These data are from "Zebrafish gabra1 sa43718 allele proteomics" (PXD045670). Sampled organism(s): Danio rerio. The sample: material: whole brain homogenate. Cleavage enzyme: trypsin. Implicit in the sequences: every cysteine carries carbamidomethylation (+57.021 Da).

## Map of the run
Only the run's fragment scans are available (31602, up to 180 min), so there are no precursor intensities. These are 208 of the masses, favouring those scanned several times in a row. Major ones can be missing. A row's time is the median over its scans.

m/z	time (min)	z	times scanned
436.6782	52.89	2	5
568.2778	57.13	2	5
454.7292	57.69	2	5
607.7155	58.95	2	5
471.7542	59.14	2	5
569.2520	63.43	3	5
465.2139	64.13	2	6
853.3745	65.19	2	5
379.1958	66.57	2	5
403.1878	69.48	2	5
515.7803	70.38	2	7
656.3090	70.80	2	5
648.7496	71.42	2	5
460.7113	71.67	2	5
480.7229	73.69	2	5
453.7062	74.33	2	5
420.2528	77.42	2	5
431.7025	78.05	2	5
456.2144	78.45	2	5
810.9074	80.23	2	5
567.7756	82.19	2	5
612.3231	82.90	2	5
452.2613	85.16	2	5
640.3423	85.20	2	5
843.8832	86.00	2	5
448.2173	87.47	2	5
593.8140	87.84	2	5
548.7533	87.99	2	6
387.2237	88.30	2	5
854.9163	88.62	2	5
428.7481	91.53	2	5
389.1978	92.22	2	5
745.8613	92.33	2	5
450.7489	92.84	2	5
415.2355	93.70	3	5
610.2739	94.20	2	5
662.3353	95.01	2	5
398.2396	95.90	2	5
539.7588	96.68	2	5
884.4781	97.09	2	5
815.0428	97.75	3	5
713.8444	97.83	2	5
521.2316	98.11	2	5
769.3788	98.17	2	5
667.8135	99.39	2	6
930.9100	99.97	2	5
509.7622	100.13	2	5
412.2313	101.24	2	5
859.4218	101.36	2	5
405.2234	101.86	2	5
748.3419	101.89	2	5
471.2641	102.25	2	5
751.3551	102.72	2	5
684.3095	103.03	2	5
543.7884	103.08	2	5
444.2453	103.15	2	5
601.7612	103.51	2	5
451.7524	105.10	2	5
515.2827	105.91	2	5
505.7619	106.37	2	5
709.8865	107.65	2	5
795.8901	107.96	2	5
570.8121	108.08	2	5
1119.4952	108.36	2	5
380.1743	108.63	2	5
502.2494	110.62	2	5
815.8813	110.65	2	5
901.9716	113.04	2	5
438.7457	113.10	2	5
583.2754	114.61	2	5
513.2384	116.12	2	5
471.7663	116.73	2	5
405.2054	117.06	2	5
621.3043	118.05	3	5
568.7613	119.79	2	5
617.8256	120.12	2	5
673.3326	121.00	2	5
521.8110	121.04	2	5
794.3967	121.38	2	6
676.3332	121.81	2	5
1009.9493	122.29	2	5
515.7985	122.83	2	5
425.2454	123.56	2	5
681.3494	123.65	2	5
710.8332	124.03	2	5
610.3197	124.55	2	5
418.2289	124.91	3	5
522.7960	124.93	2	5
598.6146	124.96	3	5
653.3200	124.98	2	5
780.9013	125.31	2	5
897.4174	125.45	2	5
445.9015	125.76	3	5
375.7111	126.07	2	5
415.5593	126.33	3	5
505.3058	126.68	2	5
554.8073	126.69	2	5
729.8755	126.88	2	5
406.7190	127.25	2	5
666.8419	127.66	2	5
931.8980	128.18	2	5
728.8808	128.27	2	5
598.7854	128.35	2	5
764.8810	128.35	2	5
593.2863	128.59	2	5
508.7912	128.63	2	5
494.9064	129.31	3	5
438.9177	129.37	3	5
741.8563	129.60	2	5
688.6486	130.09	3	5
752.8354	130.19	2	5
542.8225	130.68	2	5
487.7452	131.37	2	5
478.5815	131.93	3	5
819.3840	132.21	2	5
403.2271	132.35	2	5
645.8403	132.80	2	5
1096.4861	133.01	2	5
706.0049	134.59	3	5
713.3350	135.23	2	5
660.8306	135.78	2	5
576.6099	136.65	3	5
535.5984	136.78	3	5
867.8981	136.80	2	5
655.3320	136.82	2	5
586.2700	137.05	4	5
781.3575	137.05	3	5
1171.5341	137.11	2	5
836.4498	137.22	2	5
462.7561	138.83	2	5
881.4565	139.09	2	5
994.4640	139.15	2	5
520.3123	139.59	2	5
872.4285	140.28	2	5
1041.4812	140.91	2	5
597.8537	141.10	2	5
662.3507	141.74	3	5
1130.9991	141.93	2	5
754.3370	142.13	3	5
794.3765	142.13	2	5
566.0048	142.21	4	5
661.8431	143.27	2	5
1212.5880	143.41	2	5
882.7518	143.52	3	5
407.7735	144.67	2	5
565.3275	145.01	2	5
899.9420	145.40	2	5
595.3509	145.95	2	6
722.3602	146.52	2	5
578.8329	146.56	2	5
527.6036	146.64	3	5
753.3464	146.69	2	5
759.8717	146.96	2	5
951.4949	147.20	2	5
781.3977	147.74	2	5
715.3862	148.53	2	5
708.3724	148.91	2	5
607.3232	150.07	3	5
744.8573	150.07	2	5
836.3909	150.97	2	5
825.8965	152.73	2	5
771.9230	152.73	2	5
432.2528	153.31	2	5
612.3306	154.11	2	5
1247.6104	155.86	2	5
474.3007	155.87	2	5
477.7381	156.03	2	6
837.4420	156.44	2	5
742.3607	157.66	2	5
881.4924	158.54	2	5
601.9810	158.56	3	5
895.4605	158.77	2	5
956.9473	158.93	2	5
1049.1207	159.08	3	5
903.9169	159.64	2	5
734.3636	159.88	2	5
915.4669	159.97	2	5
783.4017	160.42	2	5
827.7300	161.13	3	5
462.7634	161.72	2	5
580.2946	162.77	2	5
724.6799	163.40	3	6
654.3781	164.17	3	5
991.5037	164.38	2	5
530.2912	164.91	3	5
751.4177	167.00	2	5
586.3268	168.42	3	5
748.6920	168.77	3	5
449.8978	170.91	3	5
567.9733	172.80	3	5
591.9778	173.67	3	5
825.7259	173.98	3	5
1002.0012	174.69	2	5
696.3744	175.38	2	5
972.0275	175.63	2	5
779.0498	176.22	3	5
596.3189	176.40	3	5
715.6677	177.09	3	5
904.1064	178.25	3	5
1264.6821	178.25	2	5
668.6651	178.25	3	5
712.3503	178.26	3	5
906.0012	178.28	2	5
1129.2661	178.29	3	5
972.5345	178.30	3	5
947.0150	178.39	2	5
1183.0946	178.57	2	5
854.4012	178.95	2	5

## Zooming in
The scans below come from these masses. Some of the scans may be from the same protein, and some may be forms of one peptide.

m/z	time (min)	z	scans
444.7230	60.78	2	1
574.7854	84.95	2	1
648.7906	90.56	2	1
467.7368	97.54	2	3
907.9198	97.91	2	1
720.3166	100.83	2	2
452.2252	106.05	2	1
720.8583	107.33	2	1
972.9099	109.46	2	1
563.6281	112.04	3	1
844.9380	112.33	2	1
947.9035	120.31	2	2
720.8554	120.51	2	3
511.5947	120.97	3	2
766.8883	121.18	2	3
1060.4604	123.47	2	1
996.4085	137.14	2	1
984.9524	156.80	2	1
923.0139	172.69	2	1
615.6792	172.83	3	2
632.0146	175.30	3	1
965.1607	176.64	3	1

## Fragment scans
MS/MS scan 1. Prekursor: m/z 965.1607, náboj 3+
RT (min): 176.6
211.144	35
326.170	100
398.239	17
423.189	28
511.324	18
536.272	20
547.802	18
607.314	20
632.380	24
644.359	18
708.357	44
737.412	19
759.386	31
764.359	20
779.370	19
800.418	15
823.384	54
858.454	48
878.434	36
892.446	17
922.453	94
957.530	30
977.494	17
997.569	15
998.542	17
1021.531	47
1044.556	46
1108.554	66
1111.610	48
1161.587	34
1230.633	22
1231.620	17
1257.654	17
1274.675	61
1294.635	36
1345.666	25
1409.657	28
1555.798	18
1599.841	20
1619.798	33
Assignments:
211.144 b2
326.170 int. PLD
398.239 int. PTAK
423.189 y3
511.324 b5
536.272 y4
547.802 b10-NH3 2+
607.314 y5
644.359 y6-CH4SO
708.357 y6
737.412 b7
759.386 y7-CH4SO
764.359 int. PELFNY
800.418 b14 2+
823.384 y7
858.454 y8-CH4SO
922.453 y8
957.530 y9-CH4SO
997.569 b9
1021.531 y9
1044.556 y10-CH4SO
1108.554 y10
1111.610 b10
1230.633 y11-CH4SO
1257.654 b11-NH3
1274.675 b11
1294.635 y11
1345.666 y12-CH4SO
1409.657 y12
1555.798 y14-CH4SO
1599.841 b14
1619.798 y14
Sequence: IPTAKPELFNYPLDWSVVDTALM(+15.99)EK, 0.99
Protein: RNA-binding motif protein 25b (rbm25b, A8DZA0)

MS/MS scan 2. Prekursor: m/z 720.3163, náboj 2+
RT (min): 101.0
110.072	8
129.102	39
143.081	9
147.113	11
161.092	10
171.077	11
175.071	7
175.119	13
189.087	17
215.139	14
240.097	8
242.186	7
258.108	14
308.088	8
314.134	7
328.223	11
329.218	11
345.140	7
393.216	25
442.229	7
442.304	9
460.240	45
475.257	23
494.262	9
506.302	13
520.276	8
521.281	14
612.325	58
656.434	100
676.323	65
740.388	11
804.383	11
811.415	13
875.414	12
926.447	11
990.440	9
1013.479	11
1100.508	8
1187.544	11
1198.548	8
Assignments:
161.092 a2
171.077 b2-H2O
175.119 y1
189.087 b2
258.108 b3-H2O
345.140 b4-H2O
612.325 y5-CH4SO
676.323 y5
740.388 y6-CH4SO
804.383 y6
811.415 y7-CH4SO
875.414 y7
926.447 y8-CH4SO
990.440 y8
1013.479 y9-CH4SO
1100.508 y10-CH4SO
1187.544 y11-CH4SO
Sequence: STSSSDAQPAWM(+15.99)R, 0.99
Protein: Cytoplasmic dynein 1 heavy chain 1 (dync1h1, Q2LEK1)

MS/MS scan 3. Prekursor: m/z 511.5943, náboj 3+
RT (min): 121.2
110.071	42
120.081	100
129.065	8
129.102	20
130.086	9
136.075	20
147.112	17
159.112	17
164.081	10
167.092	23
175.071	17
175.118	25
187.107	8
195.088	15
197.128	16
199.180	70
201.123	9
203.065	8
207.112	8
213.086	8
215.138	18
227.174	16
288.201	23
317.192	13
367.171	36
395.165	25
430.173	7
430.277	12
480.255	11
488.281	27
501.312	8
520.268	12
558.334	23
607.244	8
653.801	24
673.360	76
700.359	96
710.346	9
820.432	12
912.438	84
Assignments:
110.071 immonium H
167.092 int. GH-CO
175.118 y1
195.088 int. GH
199.180 a2
213.086 int. PD
227.174 b2
288.201 y2
395.165 int. AEGH
488.281 y4
653.801 y12 2+
700.359 y6
710.346 y13 2+
912.438 y8
Sequence: LLAEGHPDPDAELR, 0.99
Protein: RNA-binding motif protein 25b (rbm25b, A8DZA0)

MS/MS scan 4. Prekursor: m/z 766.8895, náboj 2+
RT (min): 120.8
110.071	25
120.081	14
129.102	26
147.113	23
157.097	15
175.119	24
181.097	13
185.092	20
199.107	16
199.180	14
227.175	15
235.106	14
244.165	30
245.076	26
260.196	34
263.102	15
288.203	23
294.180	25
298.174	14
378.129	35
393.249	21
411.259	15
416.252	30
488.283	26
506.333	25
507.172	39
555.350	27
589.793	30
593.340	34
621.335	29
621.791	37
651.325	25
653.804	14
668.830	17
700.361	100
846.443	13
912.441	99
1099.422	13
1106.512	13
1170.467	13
Same neutral mass as scan 3, in a different charge state and at about the same time. Shared peaks include that scan's b2, y1, y2, y4, y6, y8 and y12 2+.
Assignments:
110.071 immonium H
175.119 y1
199.180 a2
227.175 b2
288.203 y2
488.283 y4
593.340 a6
621.335 b6
653.804 y12 2+
700.361 y6
912.441 y8
1106.512 y10
Sequence: LLAEGHPDPDAELR, 0.99
Protein: RNA-binding motif protein 25b (rbm25b, A8DZA0)

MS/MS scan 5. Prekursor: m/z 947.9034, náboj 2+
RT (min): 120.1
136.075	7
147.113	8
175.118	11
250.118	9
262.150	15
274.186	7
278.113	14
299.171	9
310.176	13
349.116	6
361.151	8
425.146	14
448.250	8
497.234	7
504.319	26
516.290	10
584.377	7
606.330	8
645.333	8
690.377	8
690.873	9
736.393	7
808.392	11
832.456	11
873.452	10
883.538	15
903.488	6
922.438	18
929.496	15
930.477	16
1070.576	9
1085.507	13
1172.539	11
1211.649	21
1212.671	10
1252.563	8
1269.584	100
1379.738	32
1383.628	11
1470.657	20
Assignments:
136.075 immonium Y
175.118 y1
250.118 a2
278.113 b2
349.116 int. M(+15.99)SN
361.151 b3-CH4SO
425.146 b3
516.290 y4
645.333 y5
808.392 y6
922.438 y7
1085.507 y8
1172.539 y9
1252.563 y10-NH3
1269.584 y10
1383.628 y11
1470.657 y12
Sequence: NYM(+15.99)SNPSYNYEQVNR, 0.99
Protein: Cytoplasmic dynein 1 heavy chain 1 (dync1h1, Q2LEK1)

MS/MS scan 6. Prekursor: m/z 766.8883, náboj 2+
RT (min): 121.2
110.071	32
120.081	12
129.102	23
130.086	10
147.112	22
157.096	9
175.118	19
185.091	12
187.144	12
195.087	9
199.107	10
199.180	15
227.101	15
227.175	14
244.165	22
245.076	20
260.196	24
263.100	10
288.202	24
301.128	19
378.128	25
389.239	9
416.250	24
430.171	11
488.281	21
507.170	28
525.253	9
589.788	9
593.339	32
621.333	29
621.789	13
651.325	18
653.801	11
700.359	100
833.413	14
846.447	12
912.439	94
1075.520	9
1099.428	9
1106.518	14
Same neutral mass as scan 3, in a different charge state and at about the same time. Shared peaks include that scan's b2, y1, y2, y4, y6, y8 and y12 2+.
Assignments:
110.071 immonium H
175.118 y1
195.087 int. GH
199.180 a2
227.175 b2
288.202 y2
488.281 y4
525.253 y9 2+
593.339 a6
621.333 b6
653.801 y12 2+
700.359 y6
833.413 b8
912.439 y8
1106.518 y10
Sequence: LLAEGHPDPDAELR, 0.99
Protein: RNA-binding motif protein 25b (rbm25b, A8DZA0)

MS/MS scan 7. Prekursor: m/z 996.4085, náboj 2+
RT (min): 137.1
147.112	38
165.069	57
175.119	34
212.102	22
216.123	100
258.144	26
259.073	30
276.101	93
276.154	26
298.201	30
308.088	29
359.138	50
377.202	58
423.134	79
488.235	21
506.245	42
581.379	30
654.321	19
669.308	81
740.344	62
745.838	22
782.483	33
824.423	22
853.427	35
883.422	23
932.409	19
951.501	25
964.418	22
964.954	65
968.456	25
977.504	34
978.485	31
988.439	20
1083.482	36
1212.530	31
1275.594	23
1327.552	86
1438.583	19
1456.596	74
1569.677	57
Assignments:
147.112 y1
212.102 b2-CH4SO
258.144 y2-H2O
259.073 b2-NH3
276.101 b2
276.154 y2
359.138 b3-CH4SO
377.202 y3
423.134 b3
488.235 y4-H2O
506.245 y4
669.308 y5
740.344 y6
853.427 y7
968.456 y8
1083.482 y9
1212.530 y10
1327.552 y11
1438.583 y12-H2O
1456.596 y12
1569.677 y13
Sequence: M(+15.99)QM(+15.99)LEDEDDLAYETEK, 0.99
Protein: Cytoplasmic dynein 1 heavy chain 1 (dync1h1, Q2LEK1)

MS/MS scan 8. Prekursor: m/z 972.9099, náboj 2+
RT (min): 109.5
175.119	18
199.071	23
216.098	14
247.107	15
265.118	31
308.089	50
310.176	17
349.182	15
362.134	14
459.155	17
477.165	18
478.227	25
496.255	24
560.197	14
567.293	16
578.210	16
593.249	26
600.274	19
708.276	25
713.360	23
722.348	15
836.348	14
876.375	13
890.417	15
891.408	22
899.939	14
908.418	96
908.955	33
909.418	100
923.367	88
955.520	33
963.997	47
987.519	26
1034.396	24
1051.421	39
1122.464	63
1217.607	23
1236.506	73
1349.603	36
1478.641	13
Assignments:
175.119 y1
216.098 int. QS
265.118 a2
349.182 y3
362.134 b3-H2O
478.227 y4
578.210 b5-H2O
593.249 y5
708.276 y6
836.348 y7
876.375 b8-H2O
923.367 y8
1034.396 y9-NH3
1051.421 y9
1122.464 y10
1236.506 y11
1349.603 y12
1478.641 y13
Sequence: EYSSELNAQSQDDESSR, 0.99
Protein: RNA-binding motif protein 25b (rbm25b, A8DZA0)

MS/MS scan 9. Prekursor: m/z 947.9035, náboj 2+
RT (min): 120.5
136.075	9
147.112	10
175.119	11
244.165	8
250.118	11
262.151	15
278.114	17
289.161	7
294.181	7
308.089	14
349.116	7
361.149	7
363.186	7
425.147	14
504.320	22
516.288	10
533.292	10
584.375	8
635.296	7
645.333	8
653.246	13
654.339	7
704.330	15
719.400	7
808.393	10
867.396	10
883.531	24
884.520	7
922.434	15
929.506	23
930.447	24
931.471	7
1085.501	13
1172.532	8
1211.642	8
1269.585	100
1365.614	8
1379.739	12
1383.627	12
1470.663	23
Same precursor as scan 5 and at about the same time. Recurring here: scan 5's y5, y6, y7, y8, y9, y10, y11 and y12.
Assignments:
136.075 immonium Y
175.119 y1
250.118 a2
278.114 b2
289.161 y2
349.116 int. M(+15.99)SN
361.149 b3-CH4SO
425.147 b3
516.288 y4
635.296 y10 2+
645.333 y5
808.393 y6
922.434 y7
1085.501 y8
1172.532 y9
1269.585 y10
1365.614 y11-H2O
1383.627 y11
1470.663 y12
Sequence: NYM(+15.99)SNPSYNYEQVNR, 0.99
Protein: Cytoplasmic dynein 1 heavy chain 1 (dync1h1, Q2LEK1)

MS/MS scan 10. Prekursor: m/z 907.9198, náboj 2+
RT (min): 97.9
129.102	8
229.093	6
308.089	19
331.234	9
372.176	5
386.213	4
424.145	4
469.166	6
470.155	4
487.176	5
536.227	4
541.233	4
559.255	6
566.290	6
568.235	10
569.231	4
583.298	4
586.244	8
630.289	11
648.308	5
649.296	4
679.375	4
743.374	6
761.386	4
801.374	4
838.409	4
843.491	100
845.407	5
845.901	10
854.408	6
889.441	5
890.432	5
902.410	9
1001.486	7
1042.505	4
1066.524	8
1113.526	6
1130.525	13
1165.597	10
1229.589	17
Assignments:
129.102 y1-H2O
469.166 b4-H2O
470.155 b4-NH3
487.176 b4
568.235 b5-H2O
583.298 y5
586.244 b5
801.374 y7
838.409 y8-CH4SO
902.410 y8
1001.486 y9
1066.524 y10-CH4SO
1130.525 y10
1165.597 y11-CH4SO
1229.589 y11
Sequence: EENNVVEVTAM(+15.99)NHQGK, 0.90
Protein: Nucleophosmin/nucleoplasmin, 3 (npm3, Q5BLA5)

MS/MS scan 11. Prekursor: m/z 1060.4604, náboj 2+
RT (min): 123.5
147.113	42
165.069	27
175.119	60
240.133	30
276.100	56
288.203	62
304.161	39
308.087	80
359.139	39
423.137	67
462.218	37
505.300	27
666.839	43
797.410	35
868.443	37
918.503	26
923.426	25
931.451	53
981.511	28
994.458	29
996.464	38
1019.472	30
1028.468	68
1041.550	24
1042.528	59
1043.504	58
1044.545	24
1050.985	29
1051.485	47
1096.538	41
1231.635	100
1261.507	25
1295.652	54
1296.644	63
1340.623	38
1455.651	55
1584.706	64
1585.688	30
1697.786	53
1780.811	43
Against scan 7, this peptide measures about 128.10 Da heavier. Shared peaks include scan 7's b2, b3 and y1. Shifted by that mass: that scan's y3 to 505.300 (y4 here), y5 to 797.410 (y6 here), y6 to 868.443 (y7 here), y7 to 981.511 (y8 here), y8 to 1096.538 (y9 here).
Assignments:
147.113 y1
276.100 b2
359.139 b3-CH4SO
423.137 b3
505.300 y4
797.410 y6
868.443 y7
981.511 y8
1096.538 y9
1340.623 y11
1455.651 y12
1584.706 y13
1697.786 y14
1780.811 y15-CH4SO
Sequence: M(+15.99)QM(+15.99)LEDEDDLAYETEKK, 0.99
Protein: Cytoplasmic dynein 1 heavy chain 1 (dync1h1, Q2LEK1)

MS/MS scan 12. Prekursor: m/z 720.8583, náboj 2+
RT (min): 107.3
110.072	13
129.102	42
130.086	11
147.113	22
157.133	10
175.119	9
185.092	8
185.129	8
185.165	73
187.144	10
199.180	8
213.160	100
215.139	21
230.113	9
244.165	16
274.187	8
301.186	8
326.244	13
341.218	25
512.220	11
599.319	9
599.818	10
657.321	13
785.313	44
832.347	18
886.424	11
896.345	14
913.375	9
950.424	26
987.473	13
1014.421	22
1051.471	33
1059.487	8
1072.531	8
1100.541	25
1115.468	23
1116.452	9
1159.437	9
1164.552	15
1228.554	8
Assignments:
129.102 y1-H2O
130.086 y1-NH3
147.113 y1
185.165 a2
187.144 int. LT-CO
213.160 b2
215.139 int. LT
230.113 int. TQ
301.186 y3-CH4SO
326.244 b3
512.220 y4
785.313 y7
896.345 y8-NH3
913.375 y8
950.424 y9-CH4SO
1014.421 y9
1051.471 y10-CH4SO
1115.468 y10
1164.552 y11-CH4SO
1228.554 y11
Sequence: VLLTTQGTDM(+15.99)M(+15.99)AK, 0.99
Protein: Cytoplasmic dynein 1 heavy chain 1 (dync1h1, Q2LEK1)

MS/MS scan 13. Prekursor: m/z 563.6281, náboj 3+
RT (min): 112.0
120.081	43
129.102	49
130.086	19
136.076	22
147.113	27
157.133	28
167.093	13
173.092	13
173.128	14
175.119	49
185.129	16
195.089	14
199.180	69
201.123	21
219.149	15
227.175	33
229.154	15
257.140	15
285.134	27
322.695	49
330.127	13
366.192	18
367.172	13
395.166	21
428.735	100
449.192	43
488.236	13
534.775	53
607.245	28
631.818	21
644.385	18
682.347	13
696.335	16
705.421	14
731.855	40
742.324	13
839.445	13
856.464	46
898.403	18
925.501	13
Relative to scan 4, this peptide measures about 156.10 Da heavier. Shared peaks include that scan's b2 and y1. Moved by the same mass, divided by the ion's charge: that scan's y4 to 644.385 (y5 here), y6 to 856.464 (y7 here), y12 2+ to 731.855 (y13 2+ here).
Assignments:
157.133 int. LA-CO
167.093 int. GH-CO
175.119 y1
185.129 int. LA
195.089 int. GH
199.180 a2
227.175 b2
322.695 y5 2+
395.166 int. AEGH
428.735 y7 2+
488.236 y13 3+
534.775 y9 2+
631.818 y11 2+
644.385 y5
682.347 int. PDAELR
696.335 y12 2+
731.855 y13 2+
856.464 y7
Sequence: LLAEGHPDPDAELRR, 0.99
Protein: RNA-binding motif protein 25b (rbm25b, A8DZA0)

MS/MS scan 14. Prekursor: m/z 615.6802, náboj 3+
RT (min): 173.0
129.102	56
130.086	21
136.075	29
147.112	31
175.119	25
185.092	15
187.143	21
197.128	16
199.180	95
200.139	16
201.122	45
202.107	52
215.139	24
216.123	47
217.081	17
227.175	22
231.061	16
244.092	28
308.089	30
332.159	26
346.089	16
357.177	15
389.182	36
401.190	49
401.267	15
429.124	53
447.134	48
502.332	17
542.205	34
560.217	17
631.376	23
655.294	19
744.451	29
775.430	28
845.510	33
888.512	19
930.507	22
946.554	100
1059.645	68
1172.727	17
Assignments:
129.102 y1-H2O
130.086 y1-NH3
147.112 y1
199.180 a2
227.175 b2
346.089 int. DDD
357.177 int. LEN
447.134 int. DDDT
502.332 y4
631.376 y5
655.294 b6-H2O
744.451 y6
845.510 y7
946.554 y8
1059.645 y9
1172.727 y10
Sequence: ILDDDTIITTLENLKK, 0.99
Protein: Cytoplasmic dynein 1 heavy chain 1 (dync1h1, Q2LEK1)

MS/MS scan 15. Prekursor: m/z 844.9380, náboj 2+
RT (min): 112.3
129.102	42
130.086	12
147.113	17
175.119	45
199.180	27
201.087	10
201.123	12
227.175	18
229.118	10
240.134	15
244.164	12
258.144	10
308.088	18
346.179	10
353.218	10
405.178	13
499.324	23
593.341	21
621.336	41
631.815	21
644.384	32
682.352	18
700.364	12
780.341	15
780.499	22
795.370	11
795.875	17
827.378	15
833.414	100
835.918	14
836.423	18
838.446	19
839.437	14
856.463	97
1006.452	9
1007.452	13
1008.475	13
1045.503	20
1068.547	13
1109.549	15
The same neutral mass as scan 13, in a different charge state and at about the same time. Shared peaks include scan 13's b2, y1, y5, y7 and y11 2+.
Assignments:
175.119 y1
199.180 a2
201.087 int. AE
227.175 b2
593.341 a6
621.336 b6
631.815 y11 2+
644.384 y5
682.352 int. PDAELR
833.414 b8
836.423 precursor-NH3 2+
838.446 y7-H2O
839.437 y7-NH3
856.463 y7
1045.503 b10
1068.547 y9
Sequence: LLAEGHPDPDAELRR, 0.90
Protein: RNA-binding motif protein 25b (rbm25b, A8DZA0)

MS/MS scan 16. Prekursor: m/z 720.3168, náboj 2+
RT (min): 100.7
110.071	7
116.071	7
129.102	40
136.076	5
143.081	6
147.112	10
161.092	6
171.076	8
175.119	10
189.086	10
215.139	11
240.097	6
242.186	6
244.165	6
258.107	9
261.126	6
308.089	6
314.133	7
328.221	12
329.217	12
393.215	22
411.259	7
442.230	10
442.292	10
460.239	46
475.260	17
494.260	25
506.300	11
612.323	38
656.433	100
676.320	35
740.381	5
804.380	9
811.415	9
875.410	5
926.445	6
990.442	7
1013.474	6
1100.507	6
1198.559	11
The same precursor as scan 2 and at about the same time. Recurring here: scan 2's b2, y1, y5, y6, y7 and y8.
Assignments:
161.092 a2
171.076 b2-H2O
175.119 y1
189.086 b2
258.107 b3-H2O
612.323 y5-CH4SO
676.320 y5
740.381 y6-CH4SO
804.380 y6
811.415 y7-CH4SO
875.410 y7
926.445 y8-CH4SO
990.442 y8
1013.474 y9-CH4SO
1100.507 y10-CH4SO
Sequence: STSSSDAQPAWM(+15.99)R, 0.99
Protein: Cytoplasmic dynein 1 heavy chain 1 (dync1h1, Q2LEK1)

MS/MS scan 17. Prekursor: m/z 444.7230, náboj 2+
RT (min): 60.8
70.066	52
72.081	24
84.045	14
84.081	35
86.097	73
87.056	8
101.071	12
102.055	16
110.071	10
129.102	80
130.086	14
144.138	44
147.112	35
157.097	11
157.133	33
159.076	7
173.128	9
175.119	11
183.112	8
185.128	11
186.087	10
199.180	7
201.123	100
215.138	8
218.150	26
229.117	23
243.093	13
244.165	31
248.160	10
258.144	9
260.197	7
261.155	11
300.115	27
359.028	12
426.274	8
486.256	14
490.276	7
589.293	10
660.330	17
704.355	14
Assignments:
84.045 immonium E-H2O
84.081 immonium K-NH3
86.097 immonium L/I
87.056 immonium N
101.071 immonium Q
102.055 immonium E
129.102 y1-H2O
130.086 y1-NH3
147.112 y1
201.123 a2
229.117 b2
261.155 y2
589.293 y5
660.330 y6
Sequence: DLAAEQNK, 0.99
Protein: Cytoplasmic dynein 1 heavy chain 1 (dync1h1, Q2LEK1)

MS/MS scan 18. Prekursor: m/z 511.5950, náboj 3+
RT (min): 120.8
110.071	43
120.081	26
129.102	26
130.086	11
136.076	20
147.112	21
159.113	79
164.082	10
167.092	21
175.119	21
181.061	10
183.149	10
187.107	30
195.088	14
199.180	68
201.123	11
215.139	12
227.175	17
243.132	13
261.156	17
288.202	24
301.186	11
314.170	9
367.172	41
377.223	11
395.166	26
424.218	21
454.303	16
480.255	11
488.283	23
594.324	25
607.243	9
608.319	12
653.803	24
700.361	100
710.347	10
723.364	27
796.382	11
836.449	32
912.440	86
The same neutral mass as scan 6, in a different charge state and at about the same time. The peaks in common include that scan's b2, y1, y2, y4, y6, y8 and y12 2+.
Assignments:
110.071 immonium H
167.092 int. GH-CO
175.119 y1
195.088 int. GH
199.180 a2
215.139 int. EL-CO
227.175 b2
243.132 int. EL
288.202 y2
314.170 int. LAE
395.166 int. AEGH
488.283 y4
653.803 y12 2+
700.361 y6
710.347 y13 2+
912.440 y8
Sequence: LLAEGHPDPDAELR, 0.99
Protein: RNA-binding motif protein 25b (rbm25b, A8DZA0)
Further peaks fit a co-eluting peptide: SVIEAVYNK (2+, m/z 511.78): y1 147.112, b2 187.107, y2 261.156, y3 424.218, y5 594.324, y6 723.364, y7 836.449

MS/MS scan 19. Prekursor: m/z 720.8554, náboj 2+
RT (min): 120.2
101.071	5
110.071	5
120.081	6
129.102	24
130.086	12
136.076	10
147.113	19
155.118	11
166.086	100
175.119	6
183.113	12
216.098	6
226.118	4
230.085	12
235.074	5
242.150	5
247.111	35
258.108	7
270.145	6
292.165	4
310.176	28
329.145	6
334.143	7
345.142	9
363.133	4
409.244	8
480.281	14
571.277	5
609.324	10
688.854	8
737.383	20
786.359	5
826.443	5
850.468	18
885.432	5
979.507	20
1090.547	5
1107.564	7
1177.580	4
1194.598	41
Assignments:
101.071 immonium Q
129.102 y1-H2O
130.086 y1-NH3
136.076 immonium Y
147.113 y1
183.113 b2-CH4SO
216.098 int. SQ
235.074 int. M(+15.99)S
242.150 int. IQ
247.111 b2
258.108 int. QE
270.145 b3-CH4SO
292.165 y2-H2O
310.176 y2
329.145 int. QEA
334.143 b3
345.142 int. SQE
363.133 int. M(+15.99)SQ
409.244 y3
480.281 y4
609.324 y5
688.854 precursor-CH4SO 2+
737.383 y6
850.468 y7
979.507 y8
1090.547 y9-NH3
1107.564 y9
1177.580 y10-NH3
1194.598 y10
Sequence: VM(+15.99)SQEIQEAVYK, 0.99
Protein: Cytoplasmic dynein 1 heavy chain 1 (dync1h1, Q2LEK1)

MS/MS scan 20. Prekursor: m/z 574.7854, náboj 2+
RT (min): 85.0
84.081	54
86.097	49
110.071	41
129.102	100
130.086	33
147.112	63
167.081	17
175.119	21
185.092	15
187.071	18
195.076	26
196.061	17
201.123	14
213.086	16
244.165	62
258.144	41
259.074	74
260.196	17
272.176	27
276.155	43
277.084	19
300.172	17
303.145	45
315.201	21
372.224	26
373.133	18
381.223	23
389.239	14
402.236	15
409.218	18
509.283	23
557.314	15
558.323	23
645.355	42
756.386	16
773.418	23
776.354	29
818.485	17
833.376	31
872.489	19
Assignments:
84.081 immonium K-NH3
129.102 y1-H2O
130.086 y1-NH3
147.112 y1
213.086 b2-CH4SO
244.165 y2
258.144 int. VSA
259.074 b2-H2O
277.084 b2
315.201 y3
402.236 y4
558.323 y6
645.355 y7
756.386 y8-NH3
773.418 y8
872.489 y9
Sequence: EM(+15.99)VQSGVSAPK, 0.99
Protein: Cytoplasmic dynein 1 heavy chain 1 (dync1h1, Q2LEK1)

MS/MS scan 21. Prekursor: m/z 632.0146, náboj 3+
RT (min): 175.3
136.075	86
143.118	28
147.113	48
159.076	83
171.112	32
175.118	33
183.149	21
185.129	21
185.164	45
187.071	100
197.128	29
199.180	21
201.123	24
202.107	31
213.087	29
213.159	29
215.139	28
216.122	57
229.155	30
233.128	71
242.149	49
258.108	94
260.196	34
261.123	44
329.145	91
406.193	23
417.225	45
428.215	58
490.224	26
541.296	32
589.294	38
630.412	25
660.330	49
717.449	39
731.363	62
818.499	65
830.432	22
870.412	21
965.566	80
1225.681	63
Assignments:
136.075 immonium Y
143.118 int. AV-CO
147.113 y1
159.076 a2
171.112 int. AV
185.164 int. VL-CO
187.071 b2
213.159 int. VL
233.128 int. PY-CO
242.149 int. LQ
258.108 b3
260.196 y2
261.123 int. PY
329.145 b4
428.215 b5
541.296 b6
630.412 y6
717.449 y7
818.499 y8
965.566 y9
1225.681 y11
Sequence: DAAAVLQPYFTSTGLVIK, 0.99
Protein: Cytoplasmic dynein 1 heavy chain 1 (dync1h1, Q2LEK1)

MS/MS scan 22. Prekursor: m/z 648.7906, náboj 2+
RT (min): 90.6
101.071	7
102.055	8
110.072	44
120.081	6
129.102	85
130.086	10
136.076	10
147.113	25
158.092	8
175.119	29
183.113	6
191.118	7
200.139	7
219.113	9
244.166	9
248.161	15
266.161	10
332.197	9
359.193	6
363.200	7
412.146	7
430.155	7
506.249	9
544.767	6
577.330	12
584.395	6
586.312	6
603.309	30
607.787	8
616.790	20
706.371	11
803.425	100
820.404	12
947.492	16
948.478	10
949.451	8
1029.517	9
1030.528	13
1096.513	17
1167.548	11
Assignments:
102.055 immonium E
158.092 y1-NH3
175.119 y1
363.200 y3
430.155 b5-CH4SO
577.330 y5
616.790 precursor-CH4SO 2+
706.371 y6
803.425 y7
Sequence: GSSDM(+15.99)PETITSR, 0.90
Protein: Minor histocompatibility antigen H13 isoform X1 (hm13, A0A8M2B8N4)

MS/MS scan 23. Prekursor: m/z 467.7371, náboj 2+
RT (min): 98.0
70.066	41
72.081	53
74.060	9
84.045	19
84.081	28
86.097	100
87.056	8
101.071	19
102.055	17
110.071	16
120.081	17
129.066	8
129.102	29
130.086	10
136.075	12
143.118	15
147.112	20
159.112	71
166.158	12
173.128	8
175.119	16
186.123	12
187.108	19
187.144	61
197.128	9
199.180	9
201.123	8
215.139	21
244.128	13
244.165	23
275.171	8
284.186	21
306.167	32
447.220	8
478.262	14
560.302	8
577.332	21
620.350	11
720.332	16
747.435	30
Assignments:
74.060 a1
84.081 immonium K-NH3
86.097 immonium L/I
129.102 y1-H2O
130.086 y1-NH3
147.112 y1
187.144 a2
197.128 b2-H2O
201.123 y2-NH3
215.139 b2
275.171 y3
447.220 y5
560.302 y6
720.332 y7
Sequence: TICLGDGAK, 0.99
Protein: Nucleophosmin/nucleoplasmin, 3 (npm3, Q5BLA5)
Further peaks fit a co-eluting peptide: SVGIVTTTR (2+, m/z 467.27): y1 175.119, b2 187.108, b3 244.128, y4 478.262, y5 577.332, y7 747.435

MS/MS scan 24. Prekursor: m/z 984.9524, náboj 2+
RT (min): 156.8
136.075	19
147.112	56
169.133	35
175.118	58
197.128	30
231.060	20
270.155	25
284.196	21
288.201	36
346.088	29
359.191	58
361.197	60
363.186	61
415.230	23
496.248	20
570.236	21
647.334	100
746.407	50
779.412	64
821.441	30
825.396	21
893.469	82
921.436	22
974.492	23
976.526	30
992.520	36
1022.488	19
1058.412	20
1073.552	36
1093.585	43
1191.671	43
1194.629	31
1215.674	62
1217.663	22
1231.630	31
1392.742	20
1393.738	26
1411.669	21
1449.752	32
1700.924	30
Assignments:
147.112 y1
231.060 b2
346.088 b3
363.186 y3
647.334 y6
746.407 y7
893.469 y8
1093.585 y10
1194.629 y11
1392.742 y13
1393.738 y13 isotope
1449.752 y14
Sequence: DDDSSGPTTTVFVGNISEK, 0.99
Protein: RNA-binding motif protein 25b (rbm25b, A8DZA0)

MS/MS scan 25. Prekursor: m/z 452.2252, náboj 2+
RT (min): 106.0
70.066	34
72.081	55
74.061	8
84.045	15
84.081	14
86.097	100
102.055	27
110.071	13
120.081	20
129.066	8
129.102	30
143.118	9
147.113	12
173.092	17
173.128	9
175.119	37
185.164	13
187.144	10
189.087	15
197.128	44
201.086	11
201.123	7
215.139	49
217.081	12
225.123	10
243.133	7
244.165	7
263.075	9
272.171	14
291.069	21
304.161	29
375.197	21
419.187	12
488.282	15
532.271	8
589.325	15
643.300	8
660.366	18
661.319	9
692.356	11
Assignments:
84.045 immonium E-H2O
86.097 immonium L/I
102.055 a1
175.119 y1
215.139 a2
225.123 b2-H2O
243.133 b2
304.161 y2
419.187 y3
532.271 y4
643.300 y5-H2O
661.319 y5
Sequence: EIELDER, 0.98
Protein: RNA-binding motif protein 25b (rbm25b, A8DZA0)
Further peaks fit a co-eluting peptide: ELATIAER (2+, m/z 451.75): y3 375.197, y4 488.282, y5 589.325, y6 660.366

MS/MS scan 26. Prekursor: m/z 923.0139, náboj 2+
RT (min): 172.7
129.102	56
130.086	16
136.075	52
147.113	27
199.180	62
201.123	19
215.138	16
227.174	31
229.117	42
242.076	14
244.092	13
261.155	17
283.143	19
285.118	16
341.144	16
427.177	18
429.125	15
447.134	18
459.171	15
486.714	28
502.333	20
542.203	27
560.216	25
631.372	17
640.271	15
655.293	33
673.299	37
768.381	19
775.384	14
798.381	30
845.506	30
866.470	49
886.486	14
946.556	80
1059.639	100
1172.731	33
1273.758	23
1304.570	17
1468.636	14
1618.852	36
Same neutral mass as scan 14, at another charge and at about the same time. The peaks in common include scan 14's b2, y1, y4, y5, y7, y8, y9 and y10.
Assignments:
129.102 y1-H2O
130.086 y1-NH3
147.113 y1
199.180 a2
201.123 int. LD-CO
215.138 int. TI
227.174 b2
229.117 int. LD
244.092 int. EN
447.134 int. DDDT
459.171 int. LDDD
502.333 y4
631.372 y5
655.293 b6-H2O
673.299 b6
768.381 b7-H2O
845.506 y7
866.470 y15 2+
946.556 y8
1059.639 y9
1172.731 y10
1273.758 y11
1618.852 y14
Sequence: ILDDDTIITTLENLKK, 0.99
Protein: Cytoplasmic dynein 1 heavy chain 1 (dync1h1, Q2LEK1)

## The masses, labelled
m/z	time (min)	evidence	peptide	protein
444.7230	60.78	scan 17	DLAAEQNK	dync1h1
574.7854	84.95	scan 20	EM(+15.99)VQSGVSAPK	dync1h1
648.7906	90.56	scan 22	GSSDM(+15.99)PETITSR	hm13
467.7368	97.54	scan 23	TICLGDGAK	npm3
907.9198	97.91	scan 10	EENNVVEVTAM(+15.99)NHQGK	npm3
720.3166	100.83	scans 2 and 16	STSSSDAQPAWM(+15.99)R	dync1h1
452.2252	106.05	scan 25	EIELDER	rbm25b
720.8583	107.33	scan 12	VLLTTQGTDM(+15.99)M(+15.99)AK	dync1h1
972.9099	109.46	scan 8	EYSSELNAQSQDDESSR	rbm25b
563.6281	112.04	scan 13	LLAEGHPDPDAELRR	rbm25b
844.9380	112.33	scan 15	LLAEGHPDPDAELRR	rbm25b
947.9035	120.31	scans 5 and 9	NYM(+15.99)SNPSYNYEQVNR	dync1h1
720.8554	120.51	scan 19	VM(+15.99)SQEIQEAVYK	dync1h1
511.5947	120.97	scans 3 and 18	LLAEGHPDPDAELR	rbm25b
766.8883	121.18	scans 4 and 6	LLAEGHPDPDAELR	rbm25b
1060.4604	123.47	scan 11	M(+15.99)QM(+15.99)LEDEDDLAYETEKK	dync1h1
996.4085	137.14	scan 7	M(+15.99)QM(+15.99)LEDEDDLAYETEK	dync1h1
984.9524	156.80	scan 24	DDDSSGPTTTVFVGNISEK	rbm25b
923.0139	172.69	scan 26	ILDDDTIITTLENLKK	dync1h1
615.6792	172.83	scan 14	ILDDDTIITTLENLKK	dync1h1
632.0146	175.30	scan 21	DAAAVLQPYFTSTGLVIK	dync1h1
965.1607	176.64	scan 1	IPTAKPELFNYPLDWSVVDTALM(+15.99)EK	rbm25b

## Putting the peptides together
- Scans 1, 3, 4, 6, 8, 13, 15, 18, 24 and 25: 6 peptides of RNA-binding motif protein 25b (rbm25b, A8DZA0). These scans cover residues 79-97, 219-235, 472-478, 494-508 and 732-756 of its 830 residues.
- Scans 2, 5, 7, 9, 11, 12, 14, 16, 17, 19, 20, 21 and 26: 10 peptides of Cytoplasmic dynein 1 heavy chain 1 (dync1h1, Q2LEK1). These scans cover residues 2417-2434, 3254-3265, 3369-3383, 3759-3774, 3912-3922, 4056-4063, 4329-4341, 4345-4361 and 4364-4376 of its 4643 residues.
- Scans 10 and 23: 2 peptides of Nucleophosmin/nucleoplasmin, 3 (npm3, Q5BLA5). These scans cover residues 53-77 of its 163 residues.